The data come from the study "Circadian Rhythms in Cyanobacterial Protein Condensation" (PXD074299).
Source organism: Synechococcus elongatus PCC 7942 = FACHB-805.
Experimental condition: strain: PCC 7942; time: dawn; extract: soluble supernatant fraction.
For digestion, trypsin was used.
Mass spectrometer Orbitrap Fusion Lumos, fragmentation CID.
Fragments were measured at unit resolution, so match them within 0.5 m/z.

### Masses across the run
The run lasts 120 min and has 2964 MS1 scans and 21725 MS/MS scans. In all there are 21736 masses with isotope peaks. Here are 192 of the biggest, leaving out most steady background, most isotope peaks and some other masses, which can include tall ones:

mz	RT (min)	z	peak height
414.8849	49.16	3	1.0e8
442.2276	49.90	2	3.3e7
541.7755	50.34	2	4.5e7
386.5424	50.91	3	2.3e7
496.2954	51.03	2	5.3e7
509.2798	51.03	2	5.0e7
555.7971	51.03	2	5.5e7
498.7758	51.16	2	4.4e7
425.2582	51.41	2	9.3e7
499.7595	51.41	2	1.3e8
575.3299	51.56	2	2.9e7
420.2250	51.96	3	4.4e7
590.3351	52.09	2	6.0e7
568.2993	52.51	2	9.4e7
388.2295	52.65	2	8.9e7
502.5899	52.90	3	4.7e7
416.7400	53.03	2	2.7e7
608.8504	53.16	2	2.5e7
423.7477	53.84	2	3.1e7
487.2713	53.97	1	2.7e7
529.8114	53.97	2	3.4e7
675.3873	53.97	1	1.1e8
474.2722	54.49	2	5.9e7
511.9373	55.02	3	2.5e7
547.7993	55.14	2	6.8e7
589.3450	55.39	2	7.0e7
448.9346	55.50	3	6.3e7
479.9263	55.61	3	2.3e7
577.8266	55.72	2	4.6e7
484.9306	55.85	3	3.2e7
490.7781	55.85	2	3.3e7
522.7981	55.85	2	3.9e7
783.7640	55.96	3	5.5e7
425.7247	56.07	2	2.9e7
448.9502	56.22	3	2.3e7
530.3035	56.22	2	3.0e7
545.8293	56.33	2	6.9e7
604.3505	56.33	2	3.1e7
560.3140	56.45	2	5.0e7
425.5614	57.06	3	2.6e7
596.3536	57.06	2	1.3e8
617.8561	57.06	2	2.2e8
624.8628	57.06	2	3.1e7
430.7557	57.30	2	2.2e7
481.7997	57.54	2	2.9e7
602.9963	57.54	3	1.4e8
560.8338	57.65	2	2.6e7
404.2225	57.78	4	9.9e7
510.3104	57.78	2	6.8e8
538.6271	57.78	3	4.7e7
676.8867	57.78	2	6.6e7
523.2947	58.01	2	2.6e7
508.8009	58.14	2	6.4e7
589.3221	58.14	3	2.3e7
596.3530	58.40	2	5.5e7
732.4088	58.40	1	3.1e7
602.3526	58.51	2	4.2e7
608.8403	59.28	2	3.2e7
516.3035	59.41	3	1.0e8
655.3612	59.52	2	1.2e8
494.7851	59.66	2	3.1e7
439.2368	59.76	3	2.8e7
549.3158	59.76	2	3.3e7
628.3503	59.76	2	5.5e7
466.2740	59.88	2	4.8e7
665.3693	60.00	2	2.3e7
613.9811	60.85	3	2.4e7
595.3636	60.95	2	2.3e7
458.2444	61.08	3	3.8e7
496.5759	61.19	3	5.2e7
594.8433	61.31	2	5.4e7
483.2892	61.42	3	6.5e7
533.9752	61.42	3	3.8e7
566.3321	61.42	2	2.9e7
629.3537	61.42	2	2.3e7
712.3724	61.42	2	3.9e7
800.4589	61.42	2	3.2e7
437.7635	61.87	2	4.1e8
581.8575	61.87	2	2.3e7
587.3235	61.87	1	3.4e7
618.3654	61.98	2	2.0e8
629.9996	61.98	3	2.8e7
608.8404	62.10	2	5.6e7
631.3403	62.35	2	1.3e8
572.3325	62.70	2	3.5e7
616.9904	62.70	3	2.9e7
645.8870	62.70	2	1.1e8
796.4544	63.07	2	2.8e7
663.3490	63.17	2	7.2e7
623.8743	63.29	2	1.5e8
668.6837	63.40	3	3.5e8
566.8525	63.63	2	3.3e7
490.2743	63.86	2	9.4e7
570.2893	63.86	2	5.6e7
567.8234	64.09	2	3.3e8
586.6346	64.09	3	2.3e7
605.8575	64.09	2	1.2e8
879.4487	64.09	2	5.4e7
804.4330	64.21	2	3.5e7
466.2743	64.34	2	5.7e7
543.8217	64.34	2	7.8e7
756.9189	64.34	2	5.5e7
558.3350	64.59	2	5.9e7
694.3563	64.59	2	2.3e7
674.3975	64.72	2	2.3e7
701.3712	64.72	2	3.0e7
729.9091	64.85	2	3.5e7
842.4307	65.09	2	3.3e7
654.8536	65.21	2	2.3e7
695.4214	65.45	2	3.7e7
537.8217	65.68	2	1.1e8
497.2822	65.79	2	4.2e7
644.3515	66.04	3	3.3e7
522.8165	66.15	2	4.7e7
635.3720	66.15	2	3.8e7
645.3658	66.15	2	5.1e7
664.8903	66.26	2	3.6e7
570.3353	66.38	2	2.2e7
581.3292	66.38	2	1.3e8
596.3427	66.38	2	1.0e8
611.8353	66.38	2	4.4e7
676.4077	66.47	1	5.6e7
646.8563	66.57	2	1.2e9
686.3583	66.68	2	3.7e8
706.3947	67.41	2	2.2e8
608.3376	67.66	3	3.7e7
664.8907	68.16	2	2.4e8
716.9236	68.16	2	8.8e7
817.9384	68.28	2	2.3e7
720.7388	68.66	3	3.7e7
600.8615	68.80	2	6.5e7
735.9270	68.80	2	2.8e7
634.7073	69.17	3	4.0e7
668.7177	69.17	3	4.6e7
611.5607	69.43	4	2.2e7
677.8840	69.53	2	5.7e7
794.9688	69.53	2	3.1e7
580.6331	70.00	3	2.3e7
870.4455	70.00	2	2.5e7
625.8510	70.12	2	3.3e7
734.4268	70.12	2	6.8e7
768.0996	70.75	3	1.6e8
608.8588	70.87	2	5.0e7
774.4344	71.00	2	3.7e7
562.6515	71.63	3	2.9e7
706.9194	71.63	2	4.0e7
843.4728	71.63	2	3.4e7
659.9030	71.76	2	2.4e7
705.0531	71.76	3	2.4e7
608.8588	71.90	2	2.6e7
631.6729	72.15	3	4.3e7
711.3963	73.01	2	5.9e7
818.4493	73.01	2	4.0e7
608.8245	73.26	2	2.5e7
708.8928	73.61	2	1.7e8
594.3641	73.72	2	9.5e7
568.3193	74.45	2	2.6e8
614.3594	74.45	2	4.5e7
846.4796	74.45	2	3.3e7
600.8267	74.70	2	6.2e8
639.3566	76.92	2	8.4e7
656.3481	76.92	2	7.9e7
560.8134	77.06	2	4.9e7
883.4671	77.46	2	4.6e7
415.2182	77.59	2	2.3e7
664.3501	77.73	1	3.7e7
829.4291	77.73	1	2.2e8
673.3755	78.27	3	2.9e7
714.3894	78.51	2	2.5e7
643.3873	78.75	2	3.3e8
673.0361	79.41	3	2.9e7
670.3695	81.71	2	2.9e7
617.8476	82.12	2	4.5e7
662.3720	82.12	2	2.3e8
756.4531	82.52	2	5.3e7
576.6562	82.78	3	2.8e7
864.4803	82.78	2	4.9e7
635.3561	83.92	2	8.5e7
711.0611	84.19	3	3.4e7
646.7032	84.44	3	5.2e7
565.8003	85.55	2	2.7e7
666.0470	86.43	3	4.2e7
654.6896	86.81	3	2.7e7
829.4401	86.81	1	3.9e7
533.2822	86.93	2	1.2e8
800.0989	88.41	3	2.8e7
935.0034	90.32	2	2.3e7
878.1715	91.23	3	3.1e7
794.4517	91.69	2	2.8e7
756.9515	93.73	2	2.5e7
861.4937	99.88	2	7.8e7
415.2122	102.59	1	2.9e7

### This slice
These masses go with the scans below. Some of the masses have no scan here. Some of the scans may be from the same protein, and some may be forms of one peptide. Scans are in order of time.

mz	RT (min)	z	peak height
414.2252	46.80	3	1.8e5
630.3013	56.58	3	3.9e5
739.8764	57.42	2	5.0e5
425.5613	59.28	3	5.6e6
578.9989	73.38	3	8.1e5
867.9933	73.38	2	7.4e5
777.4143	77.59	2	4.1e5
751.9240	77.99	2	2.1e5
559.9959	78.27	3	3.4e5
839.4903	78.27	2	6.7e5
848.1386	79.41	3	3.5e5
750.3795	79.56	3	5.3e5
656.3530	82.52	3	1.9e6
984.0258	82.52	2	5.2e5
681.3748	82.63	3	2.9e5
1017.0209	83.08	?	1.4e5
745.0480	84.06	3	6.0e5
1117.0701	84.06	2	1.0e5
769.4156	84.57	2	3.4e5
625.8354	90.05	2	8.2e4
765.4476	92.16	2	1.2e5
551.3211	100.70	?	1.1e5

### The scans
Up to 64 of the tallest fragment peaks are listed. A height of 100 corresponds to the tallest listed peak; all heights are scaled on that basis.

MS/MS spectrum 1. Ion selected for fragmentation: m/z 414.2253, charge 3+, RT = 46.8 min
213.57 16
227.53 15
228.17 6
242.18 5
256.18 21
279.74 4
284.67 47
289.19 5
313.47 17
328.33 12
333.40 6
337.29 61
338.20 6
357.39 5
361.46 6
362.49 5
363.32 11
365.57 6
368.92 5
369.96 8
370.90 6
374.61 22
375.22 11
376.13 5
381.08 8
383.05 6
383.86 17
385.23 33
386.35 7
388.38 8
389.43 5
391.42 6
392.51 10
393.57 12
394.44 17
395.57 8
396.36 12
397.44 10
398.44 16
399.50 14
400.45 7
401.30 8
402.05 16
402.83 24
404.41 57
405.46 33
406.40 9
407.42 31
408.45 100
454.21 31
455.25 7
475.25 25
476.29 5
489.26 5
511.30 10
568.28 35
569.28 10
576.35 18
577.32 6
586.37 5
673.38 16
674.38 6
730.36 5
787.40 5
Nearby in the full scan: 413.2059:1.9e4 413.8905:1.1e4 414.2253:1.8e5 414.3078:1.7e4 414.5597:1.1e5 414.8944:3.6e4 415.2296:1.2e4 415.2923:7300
Annotation: y3 404.41, y4 475.25, y5 576.35, y6 673.38, y6²⁺ 337.29, y7 730.36, y8 787.40, y8²⁺ 394.44, b2 454.21, b3 511.30, b3²⁺ 256.18, b4 568.28, b4²⁺ 284.67, b6²⁺ 383.86, y6-H2O²⁺ 328.33, precursor-H2O³⁺ 408.45, b2 iso1 455.25, y4 iso1 476.29, b4 iso1 569.28, y5 iso1 577.32, y6 iso1 674.38
Candidates, best first:
1. [TMT6plex]-SHGGPTAQTR [confident, 99%]

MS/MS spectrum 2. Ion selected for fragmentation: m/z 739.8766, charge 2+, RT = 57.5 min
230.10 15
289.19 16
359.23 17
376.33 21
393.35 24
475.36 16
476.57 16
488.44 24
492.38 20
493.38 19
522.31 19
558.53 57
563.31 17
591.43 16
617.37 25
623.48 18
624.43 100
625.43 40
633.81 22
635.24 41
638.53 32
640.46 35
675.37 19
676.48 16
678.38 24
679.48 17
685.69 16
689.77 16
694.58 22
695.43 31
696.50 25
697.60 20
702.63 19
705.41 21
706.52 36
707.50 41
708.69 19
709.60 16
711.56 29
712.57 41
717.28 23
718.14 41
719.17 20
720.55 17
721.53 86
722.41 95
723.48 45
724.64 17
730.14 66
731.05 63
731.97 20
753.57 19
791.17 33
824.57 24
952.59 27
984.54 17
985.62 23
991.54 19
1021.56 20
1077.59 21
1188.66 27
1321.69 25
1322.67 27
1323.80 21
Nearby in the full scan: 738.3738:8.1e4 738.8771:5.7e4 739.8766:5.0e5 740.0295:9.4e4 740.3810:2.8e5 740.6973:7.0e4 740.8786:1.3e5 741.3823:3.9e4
Annotation: y3 359.23, y4 488.44, y5 617.37, y10 1077.59, b6 791.17, b8 991.54, a4 591.43
Candidates, best first:
1. [TMT6plex]-TAGC[Carbamidomethyl]ATAEEAIR [tentative, 45%]

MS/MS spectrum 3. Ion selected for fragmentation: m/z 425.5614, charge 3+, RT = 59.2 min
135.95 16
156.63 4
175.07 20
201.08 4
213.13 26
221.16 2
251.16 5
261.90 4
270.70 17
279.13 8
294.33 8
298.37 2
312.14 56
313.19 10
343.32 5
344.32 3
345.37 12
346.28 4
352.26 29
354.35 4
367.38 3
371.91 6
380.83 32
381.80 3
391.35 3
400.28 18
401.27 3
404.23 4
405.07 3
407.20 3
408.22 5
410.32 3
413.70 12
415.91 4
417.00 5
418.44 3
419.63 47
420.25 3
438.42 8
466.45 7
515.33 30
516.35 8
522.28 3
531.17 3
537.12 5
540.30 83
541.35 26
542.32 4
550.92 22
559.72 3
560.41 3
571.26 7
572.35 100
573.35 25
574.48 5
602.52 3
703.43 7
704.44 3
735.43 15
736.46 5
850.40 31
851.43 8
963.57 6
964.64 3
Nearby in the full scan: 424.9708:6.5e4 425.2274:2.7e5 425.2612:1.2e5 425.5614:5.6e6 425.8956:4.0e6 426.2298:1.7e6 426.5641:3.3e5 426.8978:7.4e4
Annotation: y1 175.07, y2 312.14, y2²⁺ 156.63, y3²⁺ 213.13, y4 540.30, y4²⁺ 270.70, y5 703.43, y5²⁺ 352.26, y6²⁺ 380.83, y7²⁺ 438.42, b2 400.28, b3 515.33, b4 572.35, b5 735.43, b6 850.40, b7 963.57, b8²⁺ 550.92, y3-NH3 408.22, y4-H2O 522.28, precursor-H2O³⁺ 419.63, imm Y 135.95, b2 iso1 401.27, b3 iso1 516.35, y4 iso1 541.35, b4 iso1 573.35, y5 iso1 704.44, b5 iso1 736.46, b6 iso1 851.43, b7 iso1 964.64
Candidates, best first:
1. [TMT6plex]-IGN[Deamidated]GYDIHR [fairly confident, 95%]

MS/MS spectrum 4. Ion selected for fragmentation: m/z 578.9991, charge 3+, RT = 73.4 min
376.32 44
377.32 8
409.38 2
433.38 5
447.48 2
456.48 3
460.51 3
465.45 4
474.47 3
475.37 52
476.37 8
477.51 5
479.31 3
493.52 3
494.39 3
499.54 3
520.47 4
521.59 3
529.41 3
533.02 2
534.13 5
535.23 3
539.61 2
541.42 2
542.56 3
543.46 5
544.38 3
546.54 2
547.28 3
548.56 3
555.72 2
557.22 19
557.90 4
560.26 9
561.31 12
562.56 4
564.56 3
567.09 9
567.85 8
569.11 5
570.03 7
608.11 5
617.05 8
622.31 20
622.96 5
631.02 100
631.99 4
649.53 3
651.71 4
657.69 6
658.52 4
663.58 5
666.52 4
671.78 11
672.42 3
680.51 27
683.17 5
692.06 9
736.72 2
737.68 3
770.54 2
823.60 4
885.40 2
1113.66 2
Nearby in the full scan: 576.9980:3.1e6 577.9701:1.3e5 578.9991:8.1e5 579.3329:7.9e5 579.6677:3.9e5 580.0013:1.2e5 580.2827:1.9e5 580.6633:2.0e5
Annotation: y1 376.32, y2 475.37, y3 622.31, b2 456.48, b5 770.54, b6 885.40, b8 1113.66, b8²⁺ 557.22, b9²⁺ 631.02, b10²⁺ 680.51, b10-H2O²⁺ or b10-NH3²⁺ 671.78, y1 iso1 377.32, y2 iso1 476.37
Candidates, best first:
1. [TMT6plex]-LLGQEDNNFVK[TMT6plex] [confident, 99%]

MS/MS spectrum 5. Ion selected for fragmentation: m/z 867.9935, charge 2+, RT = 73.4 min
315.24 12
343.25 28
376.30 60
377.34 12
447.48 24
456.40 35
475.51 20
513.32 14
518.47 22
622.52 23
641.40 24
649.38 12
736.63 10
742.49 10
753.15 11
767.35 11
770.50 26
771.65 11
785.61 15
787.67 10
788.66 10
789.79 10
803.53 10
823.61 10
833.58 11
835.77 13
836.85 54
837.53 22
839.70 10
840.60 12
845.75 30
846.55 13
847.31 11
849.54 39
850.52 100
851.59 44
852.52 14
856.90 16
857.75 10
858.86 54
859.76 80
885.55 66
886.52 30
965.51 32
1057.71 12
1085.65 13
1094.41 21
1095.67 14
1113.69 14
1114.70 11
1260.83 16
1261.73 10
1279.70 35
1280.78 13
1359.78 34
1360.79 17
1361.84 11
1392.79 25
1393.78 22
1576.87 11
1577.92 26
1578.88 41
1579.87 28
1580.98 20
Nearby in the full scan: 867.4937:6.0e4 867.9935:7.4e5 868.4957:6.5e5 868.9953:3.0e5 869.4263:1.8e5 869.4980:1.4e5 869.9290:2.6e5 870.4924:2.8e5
Same neutral mass as scan 4, at another charge and at about the same time. Shared peaks include scan 4's b2, b5, b6, b8, y1, y2 and y3.
Annotation: y1 376.30, y2 475.51, y3 622.52, y4 736.63, y5 850.52, y6 965.51, y9 1279.70, y10 1392.79, b1 343.25, b2 456.40, b3 513.32, b4 641.40, b5 770.50, b6 885.55, b8 1113.69, b9 1260.83, b10 1359.78, b8-H2O 1095.67, a1 315.24, a5 742.49, a8 1085.65, precursor-H2O²⁺ 858.86, y1 iso1 377.34, b5 iso1 771.65, y5 iso1 851.59, b6 iso1 886.52, b8 iso1 1114.70, b9 iso1 1261.73, y9 iso1 1280.78, b10 iso1 1360.79, y10 iso1 1393.78
Candidates, best first:
1. [TMT6plex]-LLGQEDNNFVK[TMT6plex] [confident, 99%]

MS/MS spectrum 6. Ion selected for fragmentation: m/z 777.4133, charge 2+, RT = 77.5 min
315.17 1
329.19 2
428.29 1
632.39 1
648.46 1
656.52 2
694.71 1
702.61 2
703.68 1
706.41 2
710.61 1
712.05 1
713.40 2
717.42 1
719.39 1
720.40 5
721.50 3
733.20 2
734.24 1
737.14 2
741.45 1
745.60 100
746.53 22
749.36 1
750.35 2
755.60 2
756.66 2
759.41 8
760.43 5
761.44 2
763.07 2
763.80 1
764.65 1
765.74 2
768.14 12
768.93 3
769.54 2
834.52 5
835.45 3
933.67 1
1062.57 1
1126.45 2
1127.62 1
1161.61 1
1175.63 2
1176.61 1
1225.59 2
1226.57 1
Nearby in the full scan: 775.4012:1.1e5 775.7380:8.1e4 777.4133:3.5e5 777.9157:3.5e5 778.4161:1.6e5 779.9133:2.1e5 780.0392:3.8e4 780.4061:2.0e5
Annotation: y6 720.40, y10 1126.45, y11 1225.59, b6 834.52, precursor-H2O²⁺ 768.14, y6 iso1 721.50, y10 iso1 1127.62, y11 iso1 1226.57
Candidates, best first:
1. [TMT6plex]-VVGFSDVLEM[Oxidation]GR [fairly confident, 90%]

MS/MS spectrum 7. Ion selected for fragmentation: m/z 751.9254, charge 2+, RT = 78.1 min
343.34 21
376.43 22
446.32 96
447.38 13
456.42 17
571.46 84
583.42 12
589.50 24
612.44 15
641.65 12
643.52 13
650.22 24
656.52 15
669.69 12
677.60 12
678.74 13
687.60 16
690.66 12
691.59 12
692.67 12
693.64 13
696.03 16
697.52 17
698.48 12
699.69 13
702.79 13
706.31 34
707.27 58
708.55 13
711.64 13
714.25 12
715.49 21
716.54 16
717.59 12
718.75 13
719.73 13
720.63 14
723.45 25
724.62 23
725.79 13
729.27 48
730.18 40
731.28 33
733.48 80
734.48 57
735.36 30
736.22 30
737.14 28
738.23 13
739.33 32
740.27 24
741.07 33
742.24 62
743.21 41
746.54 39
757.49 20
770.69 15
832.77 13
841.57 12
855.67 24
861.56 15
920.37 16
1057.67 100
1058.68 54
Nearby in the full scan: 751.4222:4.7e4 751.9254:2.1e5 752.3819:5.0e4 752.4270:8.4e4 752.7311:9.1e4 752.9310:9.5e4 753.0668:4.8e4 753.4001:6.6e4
Annotation: y5 583.42, y6 746.54, y7 861.56, y9 1057.67, b2 446.32, b5 757.49, b6 920.37, b2 iso1 447.38, y9 iso1 1058.68
Candidates, best first:
1. [TMT6plex]-TDPVDYLVVPR [fairly confident, 90%]

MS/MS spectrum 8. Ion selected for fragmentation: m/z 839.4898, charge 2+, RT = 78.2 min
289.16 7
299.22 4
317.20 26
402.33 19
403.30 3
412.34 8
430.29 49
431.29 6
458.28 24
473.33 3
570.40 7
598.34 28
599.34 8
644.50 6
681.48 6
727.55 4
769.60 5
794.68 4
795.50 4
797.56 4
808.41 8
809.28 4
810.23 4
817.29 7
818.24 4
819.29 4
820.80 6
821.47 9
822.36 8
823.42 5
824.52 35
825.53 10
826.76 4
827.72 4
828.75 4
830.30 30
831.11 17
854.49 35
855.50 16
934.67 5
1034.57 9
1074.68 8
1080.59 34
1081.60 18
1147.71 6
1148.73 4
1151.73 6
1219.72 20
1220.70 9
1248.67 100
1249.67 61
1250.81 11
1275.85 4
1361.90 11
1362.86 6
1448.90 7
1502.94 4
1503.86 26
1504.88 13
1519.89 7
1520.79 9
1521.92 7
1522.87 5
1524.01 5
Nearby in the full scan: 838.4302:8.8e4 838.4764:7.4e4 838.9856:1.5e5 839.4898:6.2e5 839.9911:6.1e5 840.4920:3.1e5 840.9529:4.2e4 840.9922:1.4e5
Annotation: y5 644.50, y7 854.49, y9 1080.59, y10 1151.73, y11 1248.67, y12 1361.90, y12²⁺ 681.48, b1 317.20, b2 430.29, b4 598.34, b6 824.52, b8 1034.57, b9 1147.71, b10 1275.85, b12 1503.86, b2-H2O 412.34, a1 289.16, a2 402.33, a4 570.40, precursor-H2O²⁺ 830.30, b2 iso1 431.29, b4 iso1 599.34, b6 iso1 825.53, y7 iso1 855.50, y9 iso1 1081.60, b9 iso1 1148.73, y11 iso1 1249.67, y12 iso1 1362.86, b12 iso1 1504.88
Candidates, best first:
1. [TMT6plex]-SLPAPEPILQLDR [confident, 99%]

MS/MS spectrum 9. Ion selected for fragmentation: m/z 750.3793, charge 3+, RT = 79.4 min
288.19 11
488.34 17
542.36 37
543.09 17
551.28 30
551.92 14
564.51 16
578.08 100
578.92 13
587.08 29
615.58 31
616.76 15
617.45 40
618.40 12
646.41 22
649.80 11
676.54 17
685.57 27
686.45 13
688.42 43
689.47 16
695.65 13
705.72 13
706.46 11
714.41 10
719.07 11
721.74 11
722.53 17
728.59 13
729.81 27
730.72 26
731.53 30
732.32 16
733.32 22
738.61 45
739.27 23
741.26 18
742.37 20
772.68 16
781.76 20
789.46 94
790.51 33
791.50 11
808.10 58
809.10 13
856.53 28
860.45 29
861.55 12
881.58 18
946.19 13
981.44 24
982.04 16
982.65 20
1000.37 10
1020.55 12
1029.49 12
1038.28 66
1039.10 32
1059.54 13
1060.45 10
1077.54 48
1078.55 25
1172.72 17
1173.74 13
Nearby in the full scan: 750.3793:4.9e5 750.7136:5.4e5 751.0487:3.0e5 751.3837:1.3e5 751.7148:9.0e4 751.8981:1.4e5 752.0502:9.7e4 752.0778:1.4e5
Annotation: y2 288.19, y4 488.34, y5 617.45, y6 688.42, y8 860.45, y9 1020.55, y10 1077.54, b3 676.54, b8 1172.72, b9²⁺ 615.58, b10²⁺ 695.65, b14²⁺ 881.58, b15²⁺ 946.19, b16²⁺ 981.44, b17²⁺ 1038.28, b13-H2O²⁺ 808.10, y7 or b4 789.46, y5 iso1 618.40, y6 iso1 689.47, y8 iso1 861.55, y10 iso1 1078.55, b8 iso1 1173.74
Candidates, best first:
1. [TMT6plex]-IWM[Oxidation]LPNTAGC[Carbamidomethyl]ATAEEAIR [confident, 98%]

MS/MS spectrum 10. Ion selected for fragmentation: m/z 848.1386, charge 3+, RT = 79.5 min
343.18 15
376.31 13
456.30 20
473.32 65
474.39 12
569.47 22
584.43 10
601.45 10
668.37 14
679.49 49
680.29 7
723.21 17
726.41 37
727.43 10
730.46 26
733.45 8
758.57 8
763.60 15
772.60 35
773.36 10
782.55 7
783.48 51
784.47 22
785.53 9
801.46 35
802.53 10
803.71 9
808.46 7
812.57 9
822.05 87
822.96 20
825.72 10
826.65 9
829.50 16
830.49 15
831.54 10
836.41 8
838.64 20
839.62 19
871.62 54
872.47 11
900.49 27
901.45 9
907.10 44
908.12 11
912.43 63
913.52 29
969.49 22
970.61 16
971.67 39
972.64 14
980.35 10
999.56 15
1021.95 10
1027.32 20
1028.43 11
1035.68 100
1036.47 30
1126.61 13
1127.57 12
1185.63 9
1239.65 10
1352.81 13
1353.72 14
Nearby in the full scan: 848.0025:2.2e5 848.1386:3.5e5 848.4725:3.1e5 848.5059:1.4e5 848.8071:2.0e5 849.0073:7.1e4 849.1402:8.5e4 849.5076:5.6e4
Annotation: y1 376.31, y2 473.32, y3 601.45, y4 730.46, y5 801.46, y6 900.49, y7 999.56, y9 1185.63, y17²⁺ 1021.95, b10²⁺ 679.49, b11²⁺ 723.21, b12²⁺ 772.60, b13²⁺ 822.05, b14²⁺ 871.62, b15²⁺ 907.10, b16²⁺ 971.67, b17²⁺ 1035.68, y2-NH3 456.30, b4-H2O 726.41, b12-H2O²⁺ 763.60, y3-NH3 or y9-H2O²⁺ 584.43, y2 iso1 474.39, b4-H2O iso1 727.43, y5 iso1 802.53, y6 iso1 901.45
Candidates, best first:
1. [TMT6plex]-DRGWTIGNLDSVVVAEQPK[TMT6plex] [confident, 99%]

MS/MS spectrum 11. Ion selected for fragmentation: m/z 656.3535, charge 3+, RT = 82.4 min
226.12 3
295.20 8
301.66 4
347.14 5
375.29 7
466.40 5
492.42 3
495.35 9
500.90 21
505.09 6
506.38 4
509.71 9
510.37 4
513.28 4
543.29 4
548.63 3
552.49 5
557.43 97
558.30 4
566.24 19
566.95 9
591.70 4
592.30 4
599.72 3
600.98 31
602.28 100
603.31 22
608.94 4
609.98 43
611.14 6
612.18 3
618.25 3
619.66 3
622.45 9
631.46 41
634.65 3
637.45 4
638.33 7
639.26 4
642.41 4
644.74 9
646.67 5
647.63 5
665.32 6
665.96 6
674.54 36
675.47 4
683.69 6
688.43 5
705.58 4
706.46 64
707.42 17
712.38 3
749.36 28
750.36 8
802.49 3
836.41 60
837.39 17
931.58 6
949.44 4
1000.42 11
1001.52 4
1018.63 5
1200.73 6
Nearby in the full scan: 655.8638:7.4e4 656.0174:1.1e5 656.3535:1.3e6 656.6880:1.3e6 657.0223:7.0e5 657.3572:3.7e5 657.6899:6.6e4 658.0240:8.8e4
Annotation: y3 347.14, y6 602.28, y6²⁺ 301.66, y7 749.36, y7²⁺ 375.29, y8 836.41, y9 949.44, y12²⁺ 631.46, b2 506.38, b4 706.46, b6 931.58, b7 1018.63, b8²⁺ 566.24, b9²⁺ 609.98, y12-H2O²⁺ 622.45, b7-H2O 1000.42, b8-H2O²⁺ 557.43, b9-H2O 1200.73, b9-H2O²⁺ 600.98, b10-H2O²⁺ 674.54, y10-H2O²⁺ or b7²⁺ 509.71, y6 iso1 603.31, b4 iso1 707.42, y7 iso1 750.36, y8 iso1 837.39
Candidates, best first:
1. [TMT6plex]-YLSIPQSISFPSAN[Deamidated]GR [fairly confident, 90%]

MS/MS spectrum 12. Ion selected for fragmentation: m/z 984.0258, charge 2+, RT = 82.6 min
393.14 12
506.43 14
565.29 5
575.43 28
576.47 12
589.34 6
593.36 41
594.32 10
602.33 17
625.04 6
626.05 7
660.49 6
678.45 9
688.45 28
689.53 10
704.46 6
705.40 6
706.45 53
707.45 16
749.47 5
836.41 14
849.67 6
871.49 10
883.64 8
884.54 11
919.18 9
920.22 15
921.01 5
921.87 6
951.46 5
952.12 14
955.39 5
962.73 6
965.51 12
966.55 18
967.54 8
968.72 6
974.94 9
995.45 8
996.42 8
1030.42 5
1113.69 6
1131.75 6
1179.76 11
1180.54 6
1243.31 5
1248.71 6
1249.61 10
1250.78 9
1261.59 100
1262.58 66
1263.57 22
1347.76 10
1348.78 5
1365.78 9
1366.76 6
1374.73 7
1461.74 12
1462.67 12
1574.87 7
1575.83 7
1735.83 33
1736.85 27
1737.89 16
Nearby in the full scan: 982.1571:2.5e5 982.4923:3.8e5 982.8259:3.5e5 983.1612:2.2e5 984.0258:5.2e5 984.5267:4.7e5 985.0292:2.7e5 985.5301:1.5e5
Same neutral mass as scan 11, at another charge and at about the same time. Recurring here: that scan's b2, b4, y6, y7 and y8.
Annotation: y6 602.33, y7 749.47, y8 836.41, y12 1261.59, y13 1374.73, y14 1461.74, y15 1574.87, b1 393.14, b2 506.43, b3 593.36, b4 706.45, b8 1131.75, b10 1365.78, b14 1735.83, b3-H2O 575.43, b4-H2O 688.45, b8-H2O 1113.69, b10-H2O 1347.76, a3 565.29, a4 678.45, precursor-H2O²⁺ 974.94, b3-H2O iso1 576.47, b3 iso1 594.32, b4-H2O iso1 689.53, b4 iso1 707.45, y12 iso1 1262.58, b10 iso1 1366.76, y14 iso1 1462.67, y15 iso1 1575.83, b14 iso1 1736.85
Candidates, best first:
1. [TMT6plex]-YLSIPQSISFPSAN[Deamidated]GR [fairly confident, 95%]

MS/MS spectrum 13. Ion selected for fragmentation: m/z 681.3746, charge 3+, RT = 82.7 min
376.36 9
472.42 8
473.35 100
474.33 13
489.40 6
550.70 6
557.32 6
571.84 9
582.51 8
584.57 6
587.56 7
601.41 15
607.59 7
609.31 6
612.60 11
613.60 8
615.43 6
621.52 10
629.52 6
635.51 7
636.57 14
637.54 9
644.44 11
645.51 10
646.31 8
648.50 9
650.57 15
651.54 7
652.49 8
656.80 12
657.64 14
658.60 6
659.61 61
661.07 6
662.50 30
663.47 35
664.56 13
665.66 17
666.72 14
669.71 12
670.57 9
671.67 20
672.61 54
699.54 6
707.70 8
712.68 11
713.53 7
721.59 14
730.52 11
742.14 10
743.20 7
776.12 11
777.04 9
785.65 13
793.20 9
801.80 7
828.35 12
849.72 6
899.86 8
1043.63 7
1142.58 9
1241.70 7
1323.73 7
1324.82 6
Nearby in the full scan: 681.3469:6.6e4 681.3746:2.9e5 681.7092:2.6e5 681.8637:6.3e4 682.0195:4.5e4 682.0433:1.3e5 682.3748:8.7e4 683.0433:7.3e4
Compared with scan 10, the neutral mass is about 500.29 Da lighter. Shared peaks include scan 10's y1, y2, y3 and y4. Moved by the same mass, divided by the ion's charge: scan 10's b13²⁺ to 571.84 (b11²⁺ here), b14²⁺ to 621.52 (b12²⁺ here), b15²⁺ to 656.80 (b13²⁺ here), b16²⁺ to 721.59 (b14²⁺ here), b17²⁺ to 785.65 (b15²⁺ here).
Annotation: y1 376.36, y2 473.35, y3 601.41, y4 730.52, y11²⁺ 707.70, y13²⁺ 793.20, y14²⁺ 849.72, b10 1043.63, b11 1142.58, b11²⁺ 571.84, b12 1241.70, b12²⁺ 621.52, b13²⁺ 656.80, b14²⁺ 721.59, b15²⁺ 785.65, b12-H2O²⁺ 612.60, y2 iso1 474.33
Candidates, best first:
1. GWTIGNLDSVVVAEQPK[TMT6plex] [confident, 99%]

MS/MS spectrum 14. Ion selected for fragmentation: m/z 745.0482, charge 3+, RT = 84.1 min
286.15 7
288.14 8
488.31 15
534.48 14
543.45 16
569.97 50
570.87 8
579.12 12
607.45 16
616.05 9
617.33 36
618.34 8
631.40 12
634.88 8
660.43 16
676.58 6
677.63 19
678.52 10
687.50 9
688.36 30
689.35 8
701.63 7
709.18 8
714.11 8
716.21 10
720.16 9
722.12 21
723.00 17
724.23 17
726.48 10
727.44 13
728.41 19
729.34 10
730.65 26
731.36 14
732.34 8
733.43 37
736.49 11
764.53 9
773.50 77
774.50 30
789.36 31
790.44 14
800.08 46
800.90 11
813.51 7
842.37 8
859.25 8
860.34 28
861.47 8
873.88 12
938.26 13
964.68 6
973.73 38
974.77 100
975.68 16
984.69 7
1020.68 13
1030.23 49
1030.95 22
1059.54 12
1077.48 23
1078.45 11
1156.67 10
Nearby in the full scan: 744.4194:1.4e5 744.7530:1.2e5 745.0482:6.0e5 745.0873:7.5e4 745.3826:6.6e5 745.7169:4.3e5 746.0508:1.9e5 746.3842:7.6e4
Relative to scan 9, the neutral mass is about 15.99 Da lighter. Shared peaks include scan 9's y2, y4, y5, y6, y8 and y10. Shifted by that mass, divided by the ion's charge: scan 9's b3 to 660.43, b8 to 1156.67, b9²⁺ to 607.45, b10²⁺ to 687.50, b15²⁺ to 938.26.
Annotation: y2 288.14, y4 488.31, y5 617.33, y6 688.36, y7 789.36, y8 860.34, y10 1077.48, b3 660.43, b6 984.69, b8 1156.67, b9²⁺ 607.45, b10²⁺ 687.50, b15²⁺ 938.26, b16²⁺ 973.73, b17²⁺ 1030.23, y8-H2O 842.37, y10-H2O 1059.54, b11-H2O²⁺ 714.11, b12-H2O²⁺ 764.53, b13-H2O²⁺ 800.08, b16-H2O²⁺ 964.68, b4 or b12²⁺ 773.50, y5 iso1 618.34, y6 iso1 689.35, y7 iso1 790.44, y8 iso1 861.47, y10 iso1 1078.45
Candidates, best first:
1. [TMT6plex]-IWMLPNTAGC[Carbamidomethyl]ATAEEAIR [confident, 99%]

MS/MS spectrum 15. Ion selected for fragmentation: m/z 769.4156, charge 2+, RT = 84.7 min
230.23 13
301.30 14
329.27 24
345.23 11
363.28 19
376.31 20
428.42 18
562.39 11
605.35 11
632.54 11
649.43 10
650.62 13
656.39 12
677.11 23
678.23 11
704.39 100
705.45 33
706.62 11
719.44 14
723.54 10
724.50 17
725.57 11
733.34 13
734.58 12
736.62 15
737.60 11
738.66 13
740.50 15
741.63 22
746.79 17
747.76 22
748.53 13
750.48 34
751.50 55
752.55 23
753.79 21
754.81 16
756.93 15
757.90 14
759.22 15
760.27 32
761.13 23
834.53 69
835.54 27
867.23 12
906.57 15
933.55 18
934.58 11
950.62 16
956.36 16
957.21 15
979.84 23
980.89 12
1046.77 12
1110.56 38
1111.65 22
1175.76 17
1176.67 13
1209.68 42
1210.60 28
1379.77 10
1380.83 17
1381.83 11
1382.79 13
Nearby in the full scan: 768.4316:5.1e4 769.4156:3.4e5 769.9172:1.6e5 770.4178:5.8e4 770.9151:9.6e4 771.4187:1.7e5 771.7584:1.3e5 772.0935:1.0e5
Relative to scan 6, this peptide measures about 16.00 Da lighter. The peaks in common include that scan's b6. Moved by the same mass: scan 6's y6 to 704.39, y10 to 1110.56, y11 to 1209.68.
Annotation: y3 363.28, y5 605.35, y6 704.39, y8 906.57, y10 1110.56, y11 1209.68, b1 329.27, b2 428.42, b4 632.54, b5 719.44, b6 834.53, b7 933.55, b8 1046.77, b9 1175.76, y3-H2O 345.23, a1 301.30, precursor-H2O²⁺ 760.27, y6 iso1 705.45, b6 iso1 835.54, b7 iso1 934.58, y10 iso1 1111.65, b9 iso1 1176.67, y11 iso1 1210.60
Candidates, best first:
1. [TMT6plex]-VVGFSDVLEMGR [confident, 99%]

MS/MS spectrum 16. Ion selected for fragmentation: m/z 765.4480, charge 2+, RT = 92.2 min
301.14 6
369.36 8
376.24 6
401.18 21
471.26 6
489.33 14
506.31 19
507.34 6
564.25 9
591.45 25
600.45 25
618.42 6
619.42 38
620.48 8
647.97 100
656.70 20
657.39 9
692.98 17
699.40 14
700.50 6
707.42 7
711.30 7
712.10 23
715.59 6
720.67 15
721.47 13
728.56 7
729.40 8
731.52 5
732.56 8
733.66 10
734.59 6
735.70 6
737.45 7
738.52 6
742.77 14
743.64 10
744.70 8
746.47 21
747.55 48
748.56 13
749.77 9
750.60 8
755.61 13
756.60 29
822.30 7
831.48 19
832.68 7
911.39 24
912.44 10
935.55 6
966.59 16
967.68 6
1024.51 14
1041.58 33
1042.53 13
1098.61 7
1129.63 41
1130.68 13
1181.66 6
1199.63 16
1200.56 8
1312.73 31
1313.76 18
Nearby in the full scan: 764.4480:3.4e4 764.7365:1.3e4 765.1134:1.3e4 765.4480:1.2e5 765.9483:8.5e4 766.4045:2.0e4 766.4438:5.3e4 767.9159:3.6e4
Annotation: y5 489.33, y7 699.40, y9 911.39, y10 1024.51, b2 506.31, b3 619.42, b5 831.48, b7 1041.58, b8 1098.61, b9 1199.63, b10 1312.73, y5-H2O 471.26, b9-H2O 1181.66, a3 591.45, precursor-H2O²⁺ 756.60, b2 iso1 507.34, b3 iso1 620.48, y7 iso1 700.50, b5 iso1 832.68, y9 iso1 912.44, b7 iso1 1042.53, b9 iso1 1200.56, b10 iso1 1313.76
Candidates, best first:
1. [TMT6plex]-YLLPDPIGTLQA [fairly confident, 90%]

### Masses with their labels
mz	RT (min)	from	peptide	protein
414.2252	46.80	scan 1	[TMT6plex]-SHGGPTAQTR	Probable peptidase (Q31LI6)
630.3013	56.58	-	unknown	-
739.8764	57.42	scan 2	[TMT6plex]-TAGC[Carbamidomethyl]ATAEEAIR (only a guess)	thiG, if the peptide is right
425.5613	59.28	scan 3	[TMT6plex]-IGN[Deamidated]GYDIHR	ispF
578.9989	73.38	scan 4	[TMT6plex]-LLGQEDNNFVK[TMT6plex]	thiG
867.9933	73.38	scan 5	[TMT6plex]-LLGQEDNNFVK[TMT6plex]	thiG
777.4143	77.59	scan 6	[TMT6plex]-VVGFSDVLEM[Oxidation]GR	Long-chain-fatty-acid CoA ligase (Q31PS1)
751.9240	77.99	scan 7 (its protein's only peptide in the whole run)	[TMT6plex]-TDPVDYLVVPR	ABC transporter permease (Q31RA9) (rests on one peptide)
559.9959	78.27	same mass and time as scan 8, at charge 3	[TMT6plex]-SLPAPEPILQLDR	Long-chain-fatty-acid CoA ligase (Q31PS1)
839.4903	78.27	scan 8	[TMT6plex]-SLPAPEPILQLDR	Long-chain-fatty-acid CoA ligase (Q31PS1)
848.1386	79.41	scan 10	[TMT6plex]-DRGWTIGNLDSVVVAEQPK[TMT6plex]	ispF
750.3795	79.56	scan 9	[TMT6plex]-IWM[Oxidation]LPNTAGC[Carbamidomethyl]ATAEEAIR	thiG
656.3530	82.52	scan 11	[TMT6plex]-YLSIPQSISFPSAN[Deamidated]GR	Probable peptidase (Q31LI6)
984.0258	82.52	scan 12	[TMT6plex]-YLSIPQSISFPSAN[Deamidated]GR	Probable peptidase (Q31LI6)
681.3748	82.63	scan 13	GWTIGNLDSVVVAEQPK[TMT6plex]	ispF
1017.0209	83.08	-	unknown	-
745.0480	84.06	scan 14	[TMT6plex]-IWMLPNTAGC[Carbamidomethyl]ATAEEAIR	thiG
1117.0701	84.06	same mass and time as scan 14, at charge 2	[TMT6plex]-IWMLPNTAGC[Carbamidomethyl]ATAEEAIR	thiG
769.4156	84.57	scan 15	[TMT6plex]-VVGFSDVLEMGR	Long-chain-fatty-acid CoA ligase (Q31PS1)
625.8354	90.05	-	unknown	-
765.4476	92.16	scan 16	[TMT6plex]-YLLPDPIGTLQA	thiG
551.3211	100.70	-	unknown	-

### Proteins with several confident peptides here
- Scans 1, 11 and 12: 2 peptides of Probable peptidase (Synpcc7942_2053, Q31LI6). These scans cover residues 364-379 and 407-416 of its 643 residues.
- Scans 3, 10 and 13: 3 peptides of 2-C-methyl-D-erythritol 2,4-cyclodiphosphate synthase (ispF, Q31P19). These scans cover residues 6-14 and 89-107 of its 160 residues.
- Scans 4, 5, 9, 14 and 16: 3 peptides of Thiazole synthase (thiG, Q31QR1). These scans cover residues 84-101, 112-122 and 131-142 of its 286 residues. Scan 2 may belong here too.
- Scans 6, 8 and 15: 2 peptides of Long-chain-fatty-acid CoA ligase (Synpcc7942_0918, Q31PS1). These scans cover residues 179-203 of its 649 residues.